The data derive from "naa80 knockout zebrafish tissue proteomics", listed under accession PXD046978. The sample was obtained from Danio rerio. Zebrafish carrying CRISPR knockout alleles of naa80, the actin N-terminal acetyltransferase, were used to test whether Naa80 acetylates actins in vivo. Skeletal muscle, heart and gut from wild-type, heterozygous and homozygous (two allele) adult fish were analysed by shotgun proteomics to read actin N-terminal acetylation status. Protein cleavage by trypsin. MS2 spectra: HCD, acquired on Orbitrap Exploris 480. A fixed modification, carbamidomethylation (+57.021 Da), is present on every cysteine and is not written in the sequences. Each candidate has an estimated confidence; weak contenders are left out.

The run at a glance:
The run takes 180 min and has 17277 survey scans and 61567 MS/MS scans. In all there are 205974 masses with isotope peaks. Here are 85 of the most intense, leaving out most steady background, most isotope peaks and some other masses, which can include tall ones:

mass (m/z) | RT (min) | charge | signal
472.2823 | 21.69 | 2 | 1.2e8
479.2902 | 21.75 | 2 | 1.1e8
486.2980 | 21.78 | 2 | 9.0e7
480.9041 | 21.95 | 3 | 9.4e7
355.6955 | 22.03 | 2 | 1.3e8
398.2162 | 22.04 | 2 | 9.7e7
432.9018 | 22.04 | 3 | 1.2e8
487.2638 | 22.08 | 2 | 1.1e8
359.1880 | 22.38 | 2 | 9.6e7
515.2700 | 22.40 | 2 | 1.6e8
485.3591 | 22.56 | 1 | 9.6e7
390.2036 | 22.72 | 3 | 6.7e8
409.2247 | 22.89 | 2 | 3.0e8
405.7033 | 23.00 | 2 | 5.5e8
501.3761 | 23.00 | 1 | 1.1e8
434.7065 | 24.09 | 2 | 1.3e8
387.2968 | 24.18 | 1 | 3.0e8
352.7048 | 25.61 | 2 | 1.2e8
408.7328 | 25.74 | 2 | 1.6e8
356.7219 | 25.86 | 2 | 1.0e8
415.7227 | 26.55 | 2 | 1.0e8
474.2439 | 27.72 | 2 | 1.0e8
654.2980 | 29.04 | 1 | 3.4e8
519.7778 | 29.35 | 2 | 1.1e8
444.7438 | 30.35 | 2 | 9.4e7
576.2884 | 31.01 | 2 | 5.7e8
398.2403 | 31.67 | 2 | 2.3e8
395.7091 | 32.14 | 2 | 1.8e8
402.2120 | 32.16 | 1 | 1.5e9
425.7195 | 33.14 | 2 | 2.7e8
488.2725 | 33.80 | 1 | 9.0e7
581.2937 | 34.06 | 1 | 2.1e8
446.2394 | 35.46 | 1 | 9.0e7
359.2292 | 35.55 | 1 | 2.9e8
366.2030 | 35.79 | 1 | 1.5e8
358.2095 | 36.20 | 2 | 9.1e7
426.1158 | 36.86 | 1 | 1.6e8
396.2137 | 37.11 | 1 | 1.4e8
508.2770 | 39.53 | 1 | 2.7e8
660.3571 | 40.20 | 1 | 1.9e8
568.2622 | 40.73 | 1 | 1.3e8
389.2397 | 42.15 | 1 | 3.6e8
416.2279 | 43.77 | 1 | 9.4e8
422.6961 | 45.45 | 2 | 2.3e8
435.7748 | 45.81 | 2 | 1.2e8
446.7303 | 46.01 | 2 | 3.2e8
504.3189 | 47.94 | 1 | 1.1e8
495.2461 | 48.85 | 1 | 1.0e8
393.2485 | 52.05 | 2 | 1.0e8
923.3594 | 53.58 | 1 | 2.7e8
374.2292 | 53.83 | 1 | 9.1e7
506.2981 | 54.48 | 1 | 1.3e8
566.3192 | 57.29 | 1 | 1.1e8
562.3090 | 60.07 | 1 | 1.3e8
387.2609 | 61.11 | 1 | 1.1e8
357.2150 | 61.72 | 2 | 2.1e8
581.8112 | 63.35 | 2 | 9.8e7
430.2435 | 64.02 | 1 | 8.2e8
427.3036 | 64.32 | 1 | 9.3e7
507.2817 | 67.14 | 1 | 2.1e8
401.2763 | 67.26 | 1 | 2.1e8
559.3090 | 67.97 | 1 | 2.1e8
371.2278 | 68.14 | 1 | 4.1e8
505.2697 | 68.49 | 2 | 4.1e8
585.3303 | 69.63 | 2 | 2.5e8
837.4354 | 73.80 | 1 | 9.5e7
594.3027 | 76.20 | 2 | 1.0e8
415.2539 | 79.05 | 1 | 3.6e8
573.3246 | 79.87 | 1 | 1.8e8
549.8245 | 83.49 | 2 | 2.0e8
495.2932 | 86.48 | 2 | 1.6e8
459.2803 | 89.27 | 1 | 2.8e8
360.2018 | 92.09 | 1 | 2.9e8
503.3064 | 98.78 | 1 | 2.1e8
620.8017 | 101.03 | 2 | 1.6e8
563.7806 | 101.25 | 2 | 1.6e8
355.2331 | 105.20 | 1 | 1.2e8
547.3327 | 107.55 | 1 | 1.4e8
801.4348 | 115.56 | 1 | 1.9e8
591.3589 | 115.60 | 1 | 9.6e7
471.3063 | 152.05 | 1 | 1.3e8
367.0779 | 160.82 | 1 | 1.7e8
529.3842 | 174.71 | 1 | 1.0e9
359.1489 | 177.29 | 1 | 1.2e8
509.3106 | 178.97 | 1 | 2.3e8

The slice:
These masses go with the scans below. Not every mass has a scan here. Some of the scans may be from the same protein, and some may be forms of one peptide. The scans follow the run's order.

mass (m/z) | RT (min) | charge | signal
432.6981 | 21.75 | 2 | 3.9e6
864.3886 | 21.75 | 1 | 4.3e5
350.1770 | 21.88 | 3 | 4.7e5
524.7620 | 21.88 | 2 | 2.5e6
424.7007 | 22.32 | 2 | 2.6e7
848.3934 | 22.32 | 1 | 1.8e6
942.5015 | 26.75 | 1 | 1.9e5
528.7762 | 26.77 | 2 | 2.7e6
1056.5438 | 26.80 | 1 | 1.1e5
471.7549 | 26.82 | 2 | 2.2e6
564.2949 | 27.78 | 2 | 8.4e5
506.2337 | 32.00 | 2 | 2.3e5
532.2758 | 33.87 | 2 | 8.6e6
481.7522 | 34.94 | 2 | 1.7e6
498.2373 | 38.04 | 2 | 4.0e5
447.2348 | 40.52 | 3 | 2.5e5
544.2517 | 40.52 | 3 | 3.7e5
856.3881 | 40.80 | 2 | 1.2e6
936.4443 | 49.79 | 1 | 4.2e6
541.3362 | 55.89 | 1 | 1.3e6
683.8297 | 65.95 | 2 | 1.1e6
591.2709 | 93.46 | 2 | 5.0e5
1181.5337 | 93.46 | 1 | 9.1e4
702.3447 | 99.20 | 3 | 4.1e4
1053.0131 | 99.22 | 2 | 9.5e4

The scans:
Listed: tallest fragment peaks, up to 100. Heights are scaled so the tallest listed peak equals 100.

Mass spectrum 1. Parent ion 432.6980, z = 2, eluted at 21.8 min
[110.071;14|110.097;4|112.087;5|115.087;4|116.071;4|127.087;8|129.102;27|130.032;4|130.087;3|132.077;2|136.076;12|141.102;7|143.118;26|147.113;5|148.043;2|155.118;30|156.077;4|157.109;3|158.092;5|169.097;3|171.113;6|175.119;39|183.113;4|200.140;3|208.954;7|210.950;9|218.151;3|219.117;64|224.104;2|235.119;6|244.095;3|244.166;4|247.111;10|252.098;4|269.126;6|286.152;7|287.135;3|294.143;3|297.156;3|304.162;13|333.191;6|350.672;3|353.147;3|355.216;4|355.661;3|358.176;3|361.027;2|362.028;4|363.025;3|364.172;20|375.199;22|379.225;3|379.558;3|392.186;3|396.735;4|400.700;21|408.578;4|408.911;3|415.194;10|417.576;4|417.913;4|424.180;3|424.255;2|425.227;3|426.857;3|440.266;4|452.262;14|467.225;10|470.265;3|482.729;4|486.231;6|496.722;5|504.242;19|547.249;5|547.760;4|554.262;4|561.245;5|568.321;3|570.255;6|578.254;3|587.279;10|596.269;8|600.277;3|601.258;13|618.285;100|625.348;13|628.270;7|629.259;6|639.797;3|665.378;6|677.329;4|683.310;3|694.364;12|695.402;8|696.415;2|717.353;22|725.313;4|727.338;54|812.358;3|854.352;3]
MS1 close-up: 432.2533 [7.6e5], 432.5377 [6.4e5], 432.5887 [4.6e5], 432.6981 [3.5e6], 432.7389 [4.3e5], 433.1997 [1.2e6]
Peak labels: 112.09 imm R-NH3 | 157.11 y1-H2O+ | 158.09 y1-NH3+ | 175.12 y1+ | 183.11 b2-CH4SO+ | 219.12 a2+ | 247.11 b2+ | 286.15 y2-H2O+ | 287.14 y2-NH3+ | 297.16 b3-CH4SO+ | 304.16 y2+ | 358.18 y3-NH3+ | 375.20 y3+ | 400.70 precursor-CH4SO++ | 486.23 y4-H2O+ | 504.24 y4+ | 600.28 y5-H2O+ | 601.26 y5-NH3+ | 618.29 y5+ | 717.35 y6+
Sequences that fit:
* M(ox)VNEAER	99%
From: Endoplasmic reticulum chaperone BIP (hspa5, Q7SZD3)

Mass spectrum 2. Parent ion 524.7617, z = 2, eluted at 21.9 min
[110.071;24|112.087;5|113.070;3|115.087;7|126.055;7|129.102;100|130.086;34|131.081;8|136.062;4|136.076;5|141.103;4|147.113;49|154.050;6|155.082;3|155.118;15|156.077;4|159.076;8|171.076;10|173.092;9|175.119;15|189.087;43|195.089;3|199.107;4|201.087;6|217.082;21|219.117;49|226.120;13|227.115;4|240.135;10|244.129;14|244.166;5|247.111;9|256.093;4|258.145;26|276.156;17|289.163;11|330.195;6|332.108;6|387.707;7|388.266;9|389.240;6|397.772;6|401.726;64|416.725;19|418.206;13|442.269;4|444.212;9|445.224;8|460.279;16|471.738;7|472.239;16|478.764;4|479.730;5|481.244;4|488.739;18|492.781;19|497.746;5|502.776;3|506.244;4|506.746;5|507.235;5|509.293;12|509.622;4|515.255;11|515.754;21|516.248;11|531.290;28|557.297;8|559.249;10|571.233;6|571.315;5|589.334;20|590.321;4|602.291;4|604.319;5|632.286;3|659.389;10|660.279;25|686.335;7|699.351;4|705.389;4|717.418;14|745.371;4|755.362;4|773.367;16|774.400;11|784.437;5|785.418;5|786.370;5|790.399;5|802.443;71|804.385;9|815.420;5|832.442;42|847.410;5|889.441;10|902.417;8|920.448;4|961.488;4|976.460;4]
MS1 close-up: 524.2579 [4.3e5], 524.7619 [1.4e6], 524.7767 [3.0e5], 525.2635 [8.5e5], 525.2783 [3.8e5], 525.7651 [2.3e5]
Peak labels: 129.10 y1-H2O+ | 130.09 y1-NH3+ | 147.11 y1+ | 189.09 a2+ | 217.08 b2+ | 258.15 y2-H2O+ | 276.16 y2+ | 332.11 b3+ | 389.24 y3+ | 416.73 y7++ | 442.27 y4-H2O+ | 444.21 int(DKEA) | 460.28 y4+ | 472.24 y8-H2O++ | 481.24 y8++ | 515.75 precursor-H2O++ | 516.25 precursor-NH3++ | 571.23 b5-H2O+ | 571.32 y5-H2O+ | 632.29 a6+ | 660.28 b6+ | 717.42 y6+ | 745.37 a7+ | 755.36 b7-H2O+ | 773.37 b7+ | 815.42 y7-NH3+ | 832.44 y7+ | 902.42 b8+ | 961.49 y8+
Sequences that fit:
* SEDKEAIEK	99%
From: Endoplasmic reticulum chaperone BIP (hspa5, Q7SZD3)

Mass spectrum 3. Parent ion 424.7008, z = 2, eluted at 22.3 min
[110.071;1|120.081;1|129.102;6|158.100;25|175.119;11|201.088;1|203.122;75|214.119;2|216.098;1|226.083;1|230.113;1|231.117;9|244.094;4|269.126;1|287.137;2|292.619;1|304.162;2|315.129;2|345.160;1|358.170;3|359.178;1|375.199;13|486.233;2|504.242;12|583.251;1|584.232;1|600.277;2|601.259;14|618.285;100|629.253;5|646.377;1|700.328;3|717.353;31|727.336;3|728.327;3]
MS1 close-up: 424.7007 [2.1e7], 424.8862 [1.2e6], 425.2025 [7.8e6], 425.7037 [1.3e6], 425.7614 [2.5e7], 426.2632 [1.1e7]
Compared with scan 1, the neutral mass is about 15.99 Da lighter. The peaks in common include that scan's y1+, y2+, y3+, y4+, y5+ and y6+. Shifted by that mass: scan 1's b2+ to 231.12.
Peak labels: 175.12 y1+ | 201.09 int(EA) | 203.12 a2+ | 214.12 int(VN) | 216.10 int(NE-CO) | 226.08 int(NE-H2O) | 231.12 b2+ | 244.09 int(NE) | 287.14 y2-NH3+ | 304.16 y2+ | 315.13 int(NEA) | 345.16 b3+ | 358.17 y3-NH3+ | 359.18 y6++ | 375.20 y3+ | 486.23 y4-H2O+ | 504.24 y4+ | 600.28 y5-H2O+ | 601.26 y5-NH3+ | 618.29 y5+ | 700.33 y6-NH3+ | 717.35 y6+
Sequences that fit:
* MVNEAER	99%
From: Endoplasmic reticulum chaperone BIP (hspa5, Q7SZD3)

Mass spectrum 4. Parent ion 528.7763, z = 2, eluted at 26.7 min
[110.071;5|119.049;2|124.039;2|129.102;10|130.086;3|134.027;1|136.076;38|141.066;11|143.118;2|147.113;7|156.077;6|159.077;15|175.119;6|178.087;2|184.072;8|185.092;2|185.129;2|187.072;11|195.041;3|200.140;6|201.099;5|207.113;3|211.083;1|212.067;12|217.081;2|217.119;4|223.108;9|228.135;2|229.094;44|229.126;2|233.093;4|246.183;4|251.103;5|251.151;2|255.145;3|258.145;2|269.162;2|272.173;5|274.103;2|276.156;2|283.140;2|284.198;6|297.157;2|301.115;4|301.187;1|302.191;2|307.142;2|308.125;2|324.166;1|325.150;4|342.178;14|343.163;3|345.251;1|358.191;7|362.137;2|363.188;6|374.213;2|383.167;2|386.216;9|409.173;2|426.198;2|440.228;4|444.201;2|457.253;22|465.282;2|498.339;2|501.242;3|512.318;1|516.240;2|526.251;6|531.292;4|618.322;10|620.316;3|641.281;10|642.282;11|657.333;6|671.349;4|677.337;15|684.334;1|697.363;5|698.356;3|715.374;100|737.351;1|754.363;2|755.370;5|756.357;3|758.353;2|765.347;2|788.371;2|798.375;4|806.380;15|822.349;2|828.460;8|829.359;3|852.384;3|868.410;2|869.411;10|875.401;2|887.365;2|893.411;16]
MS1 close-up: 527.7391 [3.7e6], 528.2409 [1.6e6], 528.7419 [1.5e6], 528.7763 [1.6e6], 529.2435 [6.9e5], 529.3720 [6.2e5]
Peak labels: 175.12 y1+ | 201.10 a2+ | 211.08 b2-H2O+ | 212.07 b2-NH3+ | 229.09 b2+ | 255.15 y2-NH3+ | 272.17 y2+ | 324.17 b3-H2O+ | 325.15 b3-NH3+ | 342.18 b3+ | 343.16 int(PSSA) | 358.19 y7++ | 531.29 y5+ | 618.32 y6+ | 684.33 b7+ | 697.36 y7-H2O+ | 715.37 y7+ | 828.46 y8+
Sequences that fit:
* NNLPSSATPR	99%
From: Uncharacterized protein LOC767682 (sb:cb283, Q08CQ0)

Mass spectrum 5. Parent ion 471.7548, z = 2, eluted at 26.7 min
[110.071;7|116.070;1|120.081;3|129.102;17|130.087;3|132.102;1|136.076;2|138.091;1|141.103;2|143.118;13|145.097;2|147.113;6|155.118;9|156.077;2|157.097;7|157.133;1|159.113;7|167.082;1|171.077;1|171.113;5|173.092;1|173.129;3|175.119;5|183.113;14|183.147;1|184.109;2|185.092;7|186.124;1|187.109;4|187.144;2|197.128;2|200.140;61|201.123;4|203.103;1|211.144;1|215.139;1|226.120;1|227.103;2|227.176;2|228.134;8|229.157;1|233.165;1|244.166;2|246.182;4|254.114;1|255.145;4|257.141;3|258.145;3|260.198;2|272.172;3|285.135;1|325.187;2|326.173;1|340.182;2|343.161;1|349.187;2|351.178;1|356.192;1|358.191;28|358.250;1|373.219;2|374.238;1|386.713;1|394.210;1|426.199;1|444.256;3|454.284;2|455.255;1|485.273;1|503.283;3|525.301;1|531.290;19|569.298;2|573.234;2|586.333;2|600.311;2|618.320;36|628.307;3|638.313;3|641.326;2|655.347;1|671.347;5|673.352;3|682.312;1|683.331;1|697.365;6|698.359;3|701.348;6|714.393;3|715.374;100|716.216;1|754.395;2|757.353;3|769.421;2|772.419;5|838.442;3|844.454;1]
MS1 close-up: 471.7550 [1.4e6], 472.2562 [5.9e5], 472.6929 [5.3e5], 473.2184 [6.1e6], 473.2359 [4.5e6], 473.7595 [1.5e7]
Compared with scan 4, this peptide measures about 114.04 Da lighter. Shared peaks include scan 4's y1+, y2+, y5+, y6+, y7+ and y7++. Moved by the same mass: scan 4's b3+ to 228.13 (b2+ here).
Peak labels: 145.10 int(AT-CO) | 157.10 int(PS-CO) | 167.08 int(PS-H2O) | 173.09 int(AT) | 175.12 y1+ | 185.09 int(PS) | 200.14 a2+ | 211.14 int(LP) | 228.13 b2+ | 255.15 y2-NH3+ | 257.14 y5-H2O++ | 272.17 y2+ | 325.19 b3+ | 343.16 int(PSSA) | 349.19 y7-H2O++ | 356.19 y3-NH3+ | 358.19 y7++ | 373.22 y3+ | 394.21 b4-H2O+ | 444.26 y4+ | 531.29 y5+ | 600.31 y6-H2O+ | 618.32 y6+ | 697.37 y7-H2O+ | 715.37 y7+
Sequences that fit:
* NLPSSATPR	99%
From: Uncharacterized protein LOC767682 (sb:cb283, Q08CQ0)

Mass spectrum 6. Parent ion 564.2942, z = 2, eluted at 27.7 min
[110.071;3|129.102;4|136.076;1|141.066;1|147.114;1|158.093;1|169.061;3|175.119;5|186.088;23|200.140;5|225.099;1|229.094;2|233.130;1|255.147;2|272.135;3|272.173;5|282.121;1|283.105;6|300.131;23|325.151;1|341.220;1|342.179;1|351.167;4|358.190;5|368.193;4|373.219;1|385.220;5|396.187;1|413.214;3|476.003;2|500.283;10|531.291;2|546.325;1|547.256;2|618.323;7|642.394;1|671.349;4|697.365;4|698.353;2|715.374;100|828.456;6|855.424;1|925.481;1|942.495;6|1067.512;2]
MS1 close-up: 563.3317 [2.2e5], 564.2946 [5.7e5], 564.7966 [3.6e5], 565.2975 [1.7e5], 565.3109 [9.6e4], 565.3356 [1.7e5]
Compared with scan 4, this peptide measures about 71.04 Da heavier. Recurring here: scan 4's y1+, y2+, y5+, y6+, y7+, y7++ and y8+. Moved by the same mass: scan 4's b2+ to 300.13 (b3+ here), b3+ to 413.21 (b4+ here).
Peak labels: 158.09 a2+ | 169.06 b2-NH3+ | 175.12 y1+ | 186.09 b2+ | 229.09 int(NN) | 255.15 y2-NH3+ | 272.14 a3+ | 272.17 y2+ | 282.12 b3-H2O+ | 283.11 b3-NH3+ | 300.13 b3+ | 342.18 int(NNL) | 358.19 y7++ | 373.22 y3+ | 385.22 a4+ | 396.19 b4-NH3+ | 413.21 b4+ | 531.29 y5+ | 618.32 y6+ | 697.37 y7-H2O+ | 698.35 y7-NH3+ | 715.37 y7+ | 828.46 y8+ | 925.48 y9-NH3+ | 942.50 y9+
Sequences that fit:
* ANNLPSSATPR	99%
From: Uncharacterized protein LOC767682 (sb:cb283, Q08CQ0)

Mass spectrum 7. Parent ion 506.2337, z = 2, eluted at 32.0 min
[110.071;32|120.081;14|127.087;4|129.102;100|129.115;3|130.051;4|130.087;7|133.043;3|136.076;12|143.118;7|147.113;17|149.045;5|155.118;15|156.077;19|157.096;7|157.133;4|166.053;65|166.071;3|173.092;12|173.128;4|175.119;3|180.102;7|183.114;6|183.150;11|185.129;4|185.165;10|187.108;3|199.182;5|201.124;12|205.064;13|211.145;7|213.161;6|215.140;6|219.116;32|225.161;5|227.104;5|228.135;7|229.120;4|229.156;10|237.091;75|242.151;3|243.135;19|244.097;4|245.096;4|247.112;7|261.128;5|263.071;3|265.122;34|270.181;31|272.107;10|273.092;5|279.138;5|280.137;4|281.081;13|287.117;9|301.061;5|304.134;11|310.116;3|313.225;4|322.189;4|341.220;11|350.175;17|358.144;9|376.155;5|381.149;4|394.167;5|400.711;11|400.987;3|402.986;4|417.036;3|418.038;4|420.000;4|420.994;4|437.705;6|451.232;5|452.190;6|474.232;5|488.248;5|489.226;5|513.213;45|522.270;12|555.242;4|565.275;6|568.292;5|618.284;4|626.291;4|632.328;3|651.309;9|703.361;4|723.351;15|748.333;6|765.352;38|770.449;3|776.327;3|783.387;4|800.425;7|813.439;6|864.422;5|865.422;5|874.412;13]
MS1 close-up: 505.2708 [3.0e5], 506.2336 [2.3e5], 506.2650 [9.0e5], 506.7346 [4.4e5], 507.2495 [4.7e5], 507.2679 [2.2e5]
Relative to scan 1, this peptide measures about 147.07 Da heavier. The peaks in common include scan 1's b2+. Shifted by that mass: scan 1's y1+ to 322.19 (y2+ here), y2+ to 451.23 (y3+ here), y3+ to 522.27 (y4+ here), y4+ to 651.31 (y5+ here), y5+ to 765.35 (y6+ here).
Peak labels: 120.08 imm F | 129.12 imm R | 183.11 b2-CH4SO+ | 219.12 a2+ | 247.11 b2+ | 322.19 y2+ | 451.23 y3+ | 474.23 precursor-CH4SO++ | 522.27 y4+ | 651.31 y5+ | 748.33 y6-NH3+ | 765.35 y6+ | 864.42 y7+ | 865.42 y7+ iso1
Sequences that fit:
* M(ox)VNEAERF	90%
From: Endoplasmic reticulum chaperone BIP (hspa5, Q7SZD3)

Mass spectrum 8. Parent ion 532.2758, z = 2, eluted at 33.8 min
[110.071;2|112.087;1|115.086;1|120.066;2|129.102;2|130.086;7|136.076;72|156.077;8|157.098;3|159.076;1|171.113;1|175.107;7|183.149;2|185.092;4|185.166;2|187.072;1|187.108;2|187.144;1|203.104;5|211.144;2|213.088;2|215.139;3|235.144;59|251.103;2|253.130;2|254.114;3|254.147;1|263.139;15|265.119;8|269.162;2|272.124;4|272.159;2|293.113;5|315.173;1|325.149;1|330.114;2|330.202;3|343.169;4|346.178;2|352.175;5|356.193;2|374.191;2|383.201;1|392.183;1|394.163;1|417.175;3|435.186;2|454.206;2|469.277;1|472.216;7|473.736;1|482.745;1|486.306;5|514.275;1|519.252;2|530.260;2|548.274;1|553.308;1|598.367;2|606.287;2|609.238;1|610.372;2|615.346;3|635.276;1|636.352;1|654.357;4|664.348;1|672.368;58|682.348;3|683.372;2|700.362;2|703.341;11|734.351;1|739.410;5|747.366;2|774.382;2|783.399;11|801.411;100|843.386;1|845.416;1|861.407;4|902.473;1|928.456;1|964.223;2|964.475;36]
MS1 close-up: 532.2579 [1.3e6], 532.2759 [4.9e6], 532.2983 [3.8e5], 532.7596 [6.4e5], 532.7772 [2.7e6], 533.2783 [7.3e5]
Peak labels: 112.09 imm R-NH3 | 120.07 y1+ | 136.08 imm Y | 159.08 int(EG-CO) | 183.15 int(PL-CO) | 187.07 int(EG) | 211.14 int(PL) | 215.14 y2-H2O+ | 235.14 a2+ | 263.14 b2+ | 265.12 int(YE-CO) | 293.11 int(YE) | 330.20 y3+ | 392.18 b3+ | 469.28 y4-NH3+ | 472.22 int(EGER) | 473.74 y8-H2O++ | 482.75 y8++ | 486.31 y4+ | 615.35 y5+ | 654.36 y6-H2O+ | 672.37 y6+ | 734.35 b6+ | 783.40 y7-H2O+ | 801.41 y7+ | 964.48 y8+
Sequences that fit:
* VYEGERPLT	99%
From: Endoplasmic reticulum chaperone BIP (hspa5, Q7SZD3)

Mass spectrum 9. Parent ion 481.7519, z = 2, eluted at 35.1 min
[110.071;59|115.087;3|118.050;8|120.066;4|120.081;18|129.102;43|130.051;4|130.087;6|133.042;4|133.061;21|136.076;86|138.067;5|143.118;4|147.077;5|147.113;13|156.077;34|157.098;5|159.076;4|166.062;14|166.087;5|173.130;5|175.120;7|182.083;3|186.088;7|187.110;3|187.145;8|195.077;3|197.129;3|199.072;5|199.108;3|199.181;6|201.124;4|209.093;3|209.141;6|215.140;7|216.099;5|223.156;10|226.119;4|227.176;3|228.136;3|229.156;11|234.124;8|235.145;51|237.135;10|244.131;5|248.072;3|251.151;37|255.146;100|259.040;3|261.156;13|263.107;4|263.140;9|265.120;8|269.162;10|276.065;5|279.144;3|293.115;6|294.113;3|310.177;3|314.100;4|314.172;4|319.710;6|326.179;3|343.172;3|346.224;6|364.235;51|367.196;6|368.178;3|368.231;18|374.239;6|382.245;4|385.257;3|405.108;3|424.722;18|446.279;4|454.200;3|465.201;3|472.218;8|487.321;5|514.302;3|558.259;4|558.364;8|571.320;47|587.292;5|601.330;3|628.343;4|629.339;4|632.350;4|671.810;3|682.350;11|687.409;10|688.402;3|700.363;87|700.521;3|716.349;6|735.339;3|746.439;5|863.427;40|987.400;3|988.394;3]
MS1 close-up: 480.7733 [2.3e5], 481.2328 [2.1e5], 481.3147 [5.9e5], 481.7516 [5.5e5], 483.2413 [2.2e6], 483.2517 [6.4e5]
Relative to scan 8, this peptide measures about 101.05 Da lighter. The peaks in common include that scan's b2+. Shifted by that mass: that scan's y3+ to 229.16 (y2+ here), y4+ to 385.26 (y3+ here), y5+ to 514.30 (y4+ here), y6+ to 571.32 (y5+ here), y7+ to 700.36 (y6+ here).
Peak labels: 136.08 imm Y | 229.16 y2+ | 235.15 a2+ | 263.14 b2+ | 343.17 int(GER) | 368.23 y3-NH3+ | 385.26 y3+ | 472.22 int(EGER) | 514.30 y4+ | 571.32 y5+ | 682.35 y6-H2O+ | 700.36 y6+ | 863.43 y7+
Sequences that fit:
* VYEGERPL	99%
From: Endoplasmic reticulum chaperone BIP (hspa5, Q7SZD3)

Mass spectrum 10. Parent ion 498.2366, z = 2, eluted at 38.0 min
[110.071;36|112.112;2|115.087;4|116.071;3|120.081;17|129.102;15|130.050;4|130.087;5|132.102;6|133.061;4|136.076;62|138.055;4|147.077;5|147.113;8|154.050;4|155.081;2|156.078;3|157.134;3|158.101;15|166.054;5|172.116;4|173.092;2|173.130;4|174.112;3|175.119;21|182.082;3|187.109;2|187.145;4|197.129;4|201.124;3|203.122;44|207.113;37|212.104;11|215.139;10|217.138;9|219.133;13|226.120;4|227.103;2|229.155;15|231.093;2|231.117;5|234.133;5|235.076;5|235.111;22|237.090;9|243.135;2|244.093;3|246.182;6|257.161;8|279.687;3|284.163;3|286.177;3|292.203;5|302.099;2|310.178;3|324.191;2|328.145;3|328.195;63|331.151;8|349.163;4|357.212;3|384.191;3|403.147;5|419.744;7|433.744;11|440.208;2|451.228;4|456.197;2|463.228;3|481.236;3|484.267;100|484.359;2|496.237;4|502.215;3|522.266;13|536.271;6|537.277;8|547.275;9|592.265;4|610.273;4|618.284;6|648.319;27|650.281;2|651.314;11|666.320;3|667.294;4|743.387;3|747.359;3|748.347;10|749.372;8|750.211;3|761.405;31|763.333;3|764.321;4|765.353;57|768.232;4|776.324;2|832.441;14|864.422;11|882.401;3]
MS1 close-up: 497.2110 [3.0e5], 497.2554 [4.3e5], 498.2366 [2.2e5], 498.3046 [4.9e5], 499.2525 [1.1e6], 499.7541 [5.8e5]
Against scan 7, the neutral mass is about 15.99 Da lighter. Recurring here: scan 7's y3+, y4+, y5+, y6+ and y7+. Shifted by that mass: scan 7's b2+ to 231.12.
Peak labels: 120.08 imm F | 203.12 a2+ | 231.12 b2+ | 451.23 y3+ | 456.20 b4-H2O+ | 522.27 y4+ | 651.31 y5+ | 765.35 y6+ | 864.42 y7+
Sequences that fit:
* MVNEAERF	70%
From: Endoplasmic reticulum chaperone BIP (hspa5, Q7SZD3), if the peptide is right

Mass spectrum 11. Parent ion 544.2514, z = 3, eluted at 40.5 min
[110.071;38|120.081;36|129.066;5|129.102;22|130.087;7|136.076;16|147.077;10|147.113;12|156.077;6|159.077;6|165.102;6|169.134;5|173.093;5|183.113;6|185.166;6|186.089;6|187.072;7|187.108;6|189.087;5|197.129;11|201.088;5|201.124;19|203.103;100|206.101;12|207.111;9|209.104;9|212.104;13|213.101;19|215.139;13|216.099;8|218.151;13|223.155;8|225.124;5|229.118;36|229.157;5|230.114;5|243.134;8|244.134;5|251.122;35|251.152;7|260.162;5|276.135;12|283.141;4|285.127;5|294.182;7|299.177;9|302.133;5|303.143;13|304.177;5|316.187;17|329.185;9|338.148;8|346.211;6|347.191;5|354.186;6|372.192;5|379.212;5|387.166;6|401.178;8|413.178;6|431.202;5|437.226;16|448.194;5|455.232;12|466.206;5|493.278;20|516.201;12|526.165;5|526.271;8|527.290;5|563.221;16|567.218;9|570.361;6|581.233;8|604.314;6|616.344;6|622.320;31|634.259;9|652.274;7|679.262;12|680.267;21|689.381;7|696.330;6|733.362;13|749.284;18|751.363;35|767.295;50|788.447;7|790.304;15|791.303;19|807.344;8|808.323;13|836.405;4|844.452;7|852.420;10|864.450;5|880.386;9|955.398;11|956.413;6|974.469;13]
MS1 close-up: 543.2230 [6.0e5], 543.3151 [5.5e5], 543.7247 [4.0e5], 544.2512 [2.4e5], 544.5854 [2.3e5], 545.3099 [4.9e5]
Peak labels: 110.07 imm H | 120.08 imm F | 129.10 y1-H2O+ | 130.09 y1-NH3+ | 147.11 y1+ | 173.09 a2+ | 201.09 b2+ | 201.12 y2-NH3+ | 218.15 y2+ | 329.19 y3-NH3+ | 338.15 b3+ | 346.21 y3+ | 448.19 b4-H2O+ | 466.21 b4+ | 493.28 y4+ | 563.22 b5-H2O+ | 581.23 b5+ | 604.31 y5-H2O+ | 622.32 y5+ | 634.26 b6-H2O+ | 652.27 b6+ | 733.36 y6-H2O+ | 749.28 b7-H2O+ | 751.36 y6+ | 767.30 b7+ | 864.45 y7+ | 880.39 b8+
Sequences that fit:
* EAHQDADLEEFQAK	99%
From: Endoplasmic reticulum chaperone BIP (hspa5, Q7SZD3)

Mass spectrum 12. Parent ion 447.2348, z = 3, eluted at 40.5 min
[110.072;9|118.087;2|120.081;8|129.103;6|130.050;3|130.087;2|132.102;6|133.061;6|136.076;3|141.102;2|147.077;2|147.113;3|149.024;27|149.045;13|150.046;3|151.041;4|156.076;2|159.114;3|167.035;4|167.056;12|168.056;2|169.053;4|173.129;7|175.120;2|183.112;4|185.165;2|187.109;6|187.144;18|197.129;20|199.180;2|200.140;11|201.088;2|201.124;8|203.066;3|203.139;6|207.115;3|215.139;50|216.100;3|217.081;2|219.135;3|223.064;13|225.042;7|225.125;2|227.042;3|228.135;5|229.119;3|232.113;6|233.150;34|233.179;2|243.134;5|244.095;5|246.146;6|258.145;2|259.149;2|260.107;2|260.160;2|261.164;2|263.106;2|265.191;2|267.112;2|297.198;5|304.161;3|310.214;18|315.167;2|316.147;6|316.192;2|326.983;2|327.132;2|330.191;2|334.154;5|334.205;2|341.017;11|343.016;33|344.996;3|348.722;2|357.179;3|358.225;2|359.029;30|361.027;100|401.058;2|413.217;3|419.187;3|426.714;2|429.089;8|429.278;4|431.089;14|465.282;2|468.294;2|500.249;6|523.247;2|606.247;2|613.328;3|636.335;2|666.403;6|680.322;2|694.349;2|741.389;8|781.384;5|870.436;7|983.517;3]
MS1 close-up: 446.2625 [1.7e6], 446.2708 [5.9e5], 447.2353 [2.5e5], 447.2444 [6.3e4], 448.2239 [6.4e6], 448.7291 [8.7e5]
Peak labels: 110.07 imm H | 129.10 y1-H2O+ | 130.09 y1-NH3+ | 147.11 y1+ | 200.14 a2+ | 207.12 y3++ | 228.14 b2+ | 258.15 y2-H2O+ | 357.18 b3+ | 413.22 y3+ | 426.71 y8-H2O++ | 500.25 y4+ | 613.33 y5+ | 741.39 y7+ | 870.44 y8+ | 983.52 y9+
Sequences that fit:
* INELEGALSHEK	90%
From: Lamin-B1 isoform X1 (lmnb1, A0AC58GIK1)

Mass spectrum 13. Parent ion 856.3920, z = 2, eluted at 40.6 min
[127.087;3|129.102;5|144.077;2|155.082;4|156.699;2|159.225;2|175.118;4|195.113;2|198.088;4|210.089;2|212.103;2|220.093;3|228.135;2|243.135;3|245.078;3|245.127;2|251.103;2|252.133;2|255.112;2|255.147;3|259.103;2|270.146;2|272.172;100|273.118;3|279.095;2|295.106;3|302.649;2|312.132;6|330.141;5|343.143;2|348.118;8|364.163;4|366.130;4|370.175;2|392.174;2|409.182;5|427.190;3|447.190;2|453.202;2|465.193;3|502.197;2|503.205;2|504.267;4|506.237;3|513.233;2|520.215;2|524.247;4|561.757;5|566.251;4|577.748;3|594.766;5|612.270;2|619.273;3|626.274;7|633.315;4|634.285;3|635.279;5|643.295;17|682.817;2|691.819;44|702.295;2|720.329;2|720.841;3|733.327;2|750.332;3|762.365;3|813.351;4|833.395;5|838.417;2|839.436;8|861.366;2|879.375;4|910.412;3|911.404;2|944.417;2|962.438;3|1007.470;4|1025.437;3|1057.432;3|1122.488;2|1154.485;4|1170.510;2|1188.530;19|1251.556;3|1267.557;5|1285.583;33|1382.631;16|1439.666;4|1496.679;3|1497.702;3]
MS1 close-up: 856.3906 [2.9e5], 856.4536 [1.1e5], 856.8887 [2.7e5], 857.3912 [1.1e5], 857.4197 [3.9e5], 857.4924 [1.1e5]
Peak labels: 127.09 int(GP-CO) | 155.08 int(GP) | 195.11 int(PP) | 198.09 b3-H2O+ | 212.10 int(GGP) | 243.14 y2-H2O+ | 245.08 int(DE) | 245.13 a4+ | 252.13 int(GPP) | 255.11 b4-H2O+ | 273.12 b4+ | 312.13 b5-H2O+ | 330.14 b5+ | 409.18 b6-H2O+ | 427.19 b6+ | 453.20 int(PPEE) | 504.27 y4+ | 506.24 b7-H2O+ | 524.25 b7+ | 594.77 y10++ | 633.32 y5+ | 634.29 y11-H2O++ | 643.30 y11++ | 682.82 y12-H2O++ | 691.82 y12++ | 720.33 y13++ | 750.33 b9+ | 762.37 y6+ | 833.40 y7+ | 861.37 b10-H2O+ | 879.38 b10+ | 944.42 y8-H2O+ | 962.44 y8+ | 1170.51 y10-H2O+ | 1188.53 y10+ | 1267.56 y11-H2O+ | 1285.58 y11+ | 1382.63 y12+ | 1439.67 y13+ | 1496.68 y14+
Sequences that fit:
* GSAGGPPPEEAEEKDEL	99%
From: Endoplasmic reticulum chaperone BIP (hspa5, Q7SZD3)

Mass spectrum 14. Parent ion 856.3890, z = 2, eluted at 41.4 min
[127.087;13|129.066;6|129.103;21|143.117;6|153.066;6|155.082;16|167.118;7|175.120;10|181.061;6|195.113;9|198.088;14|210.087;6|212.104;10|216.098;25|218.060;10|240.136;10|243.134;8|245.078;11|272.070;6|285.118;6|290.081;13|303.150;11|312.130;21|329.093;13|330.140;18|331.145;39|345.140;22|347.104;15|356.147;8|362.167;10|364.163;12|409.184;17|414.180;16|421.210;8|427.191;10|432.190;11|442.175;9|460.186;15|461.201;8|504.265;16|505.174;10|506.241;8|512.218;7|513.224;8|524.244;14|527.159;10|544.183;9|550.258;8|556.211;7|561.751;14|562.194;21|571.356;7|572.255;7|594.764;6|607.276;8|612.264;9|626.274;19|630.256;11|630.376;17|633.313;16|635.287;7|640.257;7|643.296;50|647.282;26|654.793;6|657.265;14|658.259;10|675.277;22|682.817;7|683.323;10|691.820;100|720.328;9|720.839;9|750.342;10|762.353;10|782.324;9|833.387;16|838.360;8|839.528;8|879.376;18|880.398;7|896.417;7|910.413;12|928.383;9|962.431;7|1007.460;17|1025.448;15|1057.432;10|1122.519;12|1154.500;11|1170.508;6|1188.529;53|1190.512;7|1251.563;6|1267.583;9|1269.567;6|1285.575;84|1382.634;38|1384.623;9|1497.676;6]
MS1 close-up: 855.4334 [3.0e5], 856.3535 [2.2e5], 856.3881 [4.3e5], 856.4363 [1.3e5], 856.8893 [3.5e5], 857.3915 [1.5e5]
Same precursor as scan 13. Shared peaks include that scan's y8+, y10+, y10++, y11+, y11++, y12+, y12++ and y13++.
Peak labels: 127.09 int(GP-CO) | 129.07 int(AG) | 155.08 int(GP) | 167.12 int(PP-CO) | 195.11 int(PP) | 198.09 b3-H2O+ | 212.10 int(GGP) | 216.10 b3+ | 243.13 y2-H2O+ | 245.08 int(DE) | 312.13 b5-H2O+ | 330.14 b5+ | 356.15 int(PEE) | 409.18 b6-H2O+ | 421.21 int(PPPE) | 427.19 b6+ | 504.27 y4+ | 506.24 b7-H2O+ | 524.24 b7+ | 594.76 y10++ | 633.31 y5+ | 643.30 y11++ | 682.82 y12-H2O++ | 683.32 y12-H2O++ iso1 | 691.82 y12++ | 720.33 y13++ | 750.34 b9+ | 762.35 y6+ | 782.32 b16-NH3++ | 833.39 y7+ | 879.38 b10+ | 962.43 y8+ | 1170.51 y10-H2O+ | 1188.53 y10+ | 1190.51 b13-H2O+ | 1267.58 y11-H2O+ | 1285.58 y11+ | 1382.63 y12+
Sequences that fit:
* GSAGGPPPEEAEEKDEL	99%
From: Endoplasmic reticulum chaperone BIP (hspa5, Q7SZD3)

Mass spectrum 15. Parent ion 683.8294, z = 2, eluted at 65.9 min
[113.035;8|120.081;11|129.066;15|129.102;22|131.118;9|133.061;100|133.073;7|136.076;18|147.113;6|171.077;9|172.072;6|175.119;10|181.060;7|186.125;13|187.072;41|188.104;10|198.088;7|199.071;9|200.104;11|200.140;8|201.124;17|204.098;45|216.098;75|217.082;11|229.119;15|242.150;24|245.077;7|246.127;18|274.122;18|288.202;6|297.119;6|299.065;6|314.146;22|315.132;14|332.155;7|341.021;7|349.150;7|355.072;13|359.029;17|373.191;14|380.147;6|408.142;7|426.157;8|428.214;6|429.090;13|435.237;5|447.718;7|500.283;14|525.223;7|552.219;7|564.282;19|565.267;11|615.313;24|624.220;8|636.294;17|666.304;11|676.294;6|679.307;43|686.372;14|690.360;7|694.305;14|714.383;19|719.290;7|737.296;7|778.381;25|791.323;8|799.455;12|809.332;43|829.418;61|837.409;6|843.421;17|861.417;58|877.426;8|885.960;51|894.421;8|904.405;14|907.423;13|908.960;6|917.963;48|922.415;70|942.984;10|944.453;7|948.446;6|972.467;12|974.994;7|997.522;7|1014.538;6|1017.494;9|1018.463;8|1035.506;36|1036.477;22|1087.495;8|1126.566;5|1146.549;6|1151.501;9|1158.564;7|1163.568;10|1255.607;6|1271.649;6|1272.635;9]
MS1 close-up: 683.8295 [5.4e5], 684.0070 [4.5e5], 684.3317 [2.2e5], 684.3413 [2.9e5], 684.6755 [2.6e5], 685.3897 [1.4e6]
Peak labels: 133.06 y1+ | 136.08 imm Y | 186.13 b2+ | 187.07 y2-NH3+ | 204.10 y2+ | 314.15 y3-H2O+ | 315.13 y3-NH3+ | 332.16 y3+ | 380.15 int(SEY) | 408.14 int(YED) | 428.21 y4-NH3+ | 565.27 b5+ | 676.29 b6-H2O+ | 694.31 b6+ | 791.32 b7-H2O+ | 809.33 b7+ | 894.42 a8+ | 904.41 b8-H2O+ | 922.42 b8+ | 948.45 y8-NH3+ | 1017.49 b9-H2O+ | 1018.46 b9-NH3+ | 1035.51 b9+ | 1146.55 b10-NH3+ | 1163.57 b10+
Sequences that fit:
* GKSEYEDILQAN	99%
From: Uncharacterized protein LOC767682 (sb:cb283, Q08CQ0)

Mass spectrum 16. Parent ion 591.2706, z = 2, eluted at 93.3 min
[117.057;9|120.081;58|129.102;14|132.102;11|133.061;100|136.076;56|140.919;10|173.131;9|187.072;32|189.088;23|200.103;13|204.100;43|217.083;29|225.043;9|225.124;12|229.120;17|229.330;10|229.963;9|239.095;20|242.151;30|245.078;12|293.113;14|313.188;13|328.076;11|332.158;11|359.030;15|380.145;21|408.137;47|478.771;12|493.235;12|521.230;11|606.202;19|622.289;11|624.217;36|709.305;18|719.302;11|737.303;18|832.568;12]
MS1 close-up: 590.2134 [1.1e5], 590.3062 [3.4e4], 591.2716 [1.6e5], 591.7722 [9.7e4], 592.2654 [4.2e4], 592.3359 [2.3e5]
Against scan 15, the neutral mass is about 185.12 Da lighter. Recurring here: that scan's y1+, y2+ and y3+. Shifted by that mass: that scan's b5+ to 380.15 (b3+ here), b7+ to 624.22 (b5+ here), b8+ to 737.30 (b6+ here).
Peak labels: 133.06 y1+ | 136.08 imm Y | 187.07 y2-NH3+ | 189.09 a2+ | 200.10 int(QA) | 204.10 y2+ | 217.08 b2+ | 229.12 int(DI) | 242.15 int(LQ) | 245.08 int(ED) | 293.11 int(EY) | 313.19 int(LQA) | 332.16 y3+ | 380.15 b3+ | 521.23 int(YEDI) | 606.20 b5-H2O+ | 624.22 b5+ | 709.31 a6+ | 719.30 b6-H2O+ | 737.30 b6+
Sequences that fit:
* SEYEDILQAN	99%
From: Uncharacterized protein LOC767682 (sb:cb283, Q08CQ0)

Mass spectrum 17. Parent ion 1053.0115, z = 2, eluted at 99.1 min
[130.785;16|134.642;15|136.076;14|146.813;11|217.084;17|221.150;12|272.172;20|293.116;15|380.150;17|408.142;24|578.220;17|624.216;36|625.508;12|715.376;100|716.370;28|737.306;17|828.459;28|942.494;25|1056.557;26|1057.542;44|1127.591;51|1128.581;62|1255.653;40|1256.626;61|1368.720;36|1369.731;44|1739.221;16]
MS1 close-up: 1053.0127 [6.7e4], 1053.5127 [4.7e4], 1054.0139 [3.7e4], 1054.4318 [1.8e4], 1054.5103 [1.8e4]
Relative to scan 16, the neutral mass is about 923.48 Da heavier. Shared peaks include scan 16's b2+, b3+, b5+ and b6+. Moved by the same mass: scan 16's y1+ to 1056.56 (y10+ here), y2+ to 1127.59 (y11+ here), y3+ to 1255.65 (y12+ here).
Peak labels: 136.08 imm Y | 217.08 b2+ | 272.17 y2+ | 293.12 int(EY) | 380.15 b3+ | 408.14 int(YED) | 624.22 b5+ | 715.38 y7+ | 737.31 b6+ | 828.46 y8+ | 942.49 y9+ | 1056.56 y10+ | 1127.59 y11+ | 1255.65 y12+ | 1368.72 y13+ | 1369.73 y13+ iso1
Sequences that fit:
* SEYEDILQANNLPSSATPR	99%
From: Uncharacterized protein LOC767682 (sb:cb283, Q08CQ0)

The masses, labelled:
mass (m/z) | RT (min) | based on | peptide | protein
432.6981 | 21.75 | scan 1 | M(ox)VNEAER | hspa5
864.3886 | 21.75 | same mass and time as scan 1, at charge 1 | M(ox)VNEAER | hspa5
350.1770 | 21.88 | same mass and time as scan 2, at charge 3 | SEDKEAIEK | hspa5
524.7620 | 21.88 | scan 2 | SEDKEAIEK | hspa5
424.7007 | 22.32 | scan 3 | MVNEAER | hspa5
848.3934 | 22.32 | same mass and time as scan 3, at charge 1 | MVNEAER | hspa5
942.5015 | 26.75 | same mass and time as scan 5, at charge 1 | NLPSSATPR | sb:cb283
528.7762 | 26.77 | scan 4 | NNLPSSATPR | sb:cb283
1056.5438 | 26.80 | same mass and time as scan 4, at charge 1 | NNLPSSATPR | sb:cb283
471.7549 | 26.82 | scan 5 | NLPSSATPR | sb:cb283
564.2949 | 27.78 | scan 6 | ANNLPSSATPR | sb:cb283
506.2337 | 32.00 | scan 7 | M(ox)VNEAERF | hspa5
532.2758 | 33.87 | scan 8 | VYEGERPLT | hspa5
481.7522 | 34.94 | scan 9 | VYEGERPL | hspa5
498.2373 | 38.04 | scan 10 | MVNEAERF (uncertain) | hspa5, if the peptide is right
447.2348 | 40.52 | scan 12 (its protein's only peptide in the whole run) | INELEGALSHEK | lmnb1 (rests on one peptide)
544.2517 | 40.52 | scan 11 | EAHQDADLEEFQAK | hspa5
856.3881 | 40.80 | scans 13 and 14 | GSAGGPPPEEAEEKDEL | hspa5
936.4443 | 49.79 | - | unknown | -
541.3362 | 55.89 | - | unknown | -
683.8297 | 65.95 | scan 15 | GKSEYEDILQAN | sb:cb283
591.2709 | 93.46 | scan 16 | SEYEDILQAN | sb:cb283
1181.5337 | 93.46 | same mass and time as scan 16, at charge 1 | SEYEDILQAN | sb:cb283
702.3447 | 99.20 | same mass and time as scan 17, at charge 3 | SEYEDILQANNLPSSATPR | sb:cb283
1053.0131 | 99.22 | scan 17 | SEYEDILQANNLPSSATPR | sb:cb283

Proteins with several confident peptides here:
- Scans 1, 2, 3, 7, 8, 9, 11, 13 and 14: 7 peptides of Endoplasmic reticulum chaperone BIP (hspa5, Q7SZD3). These scans cover residues 463-471, 539-546, 586-594, 604-617 and 634-650 of its 650 residues. Scan 10 may belong here too.
- Scans 4, 5, 6, 15, 16 and 17: 6 peptides of Uncharacterized protein LOC767682 (sb:cb283, Q08CQ0). These scans cover residues 433-453 of its 512 residues.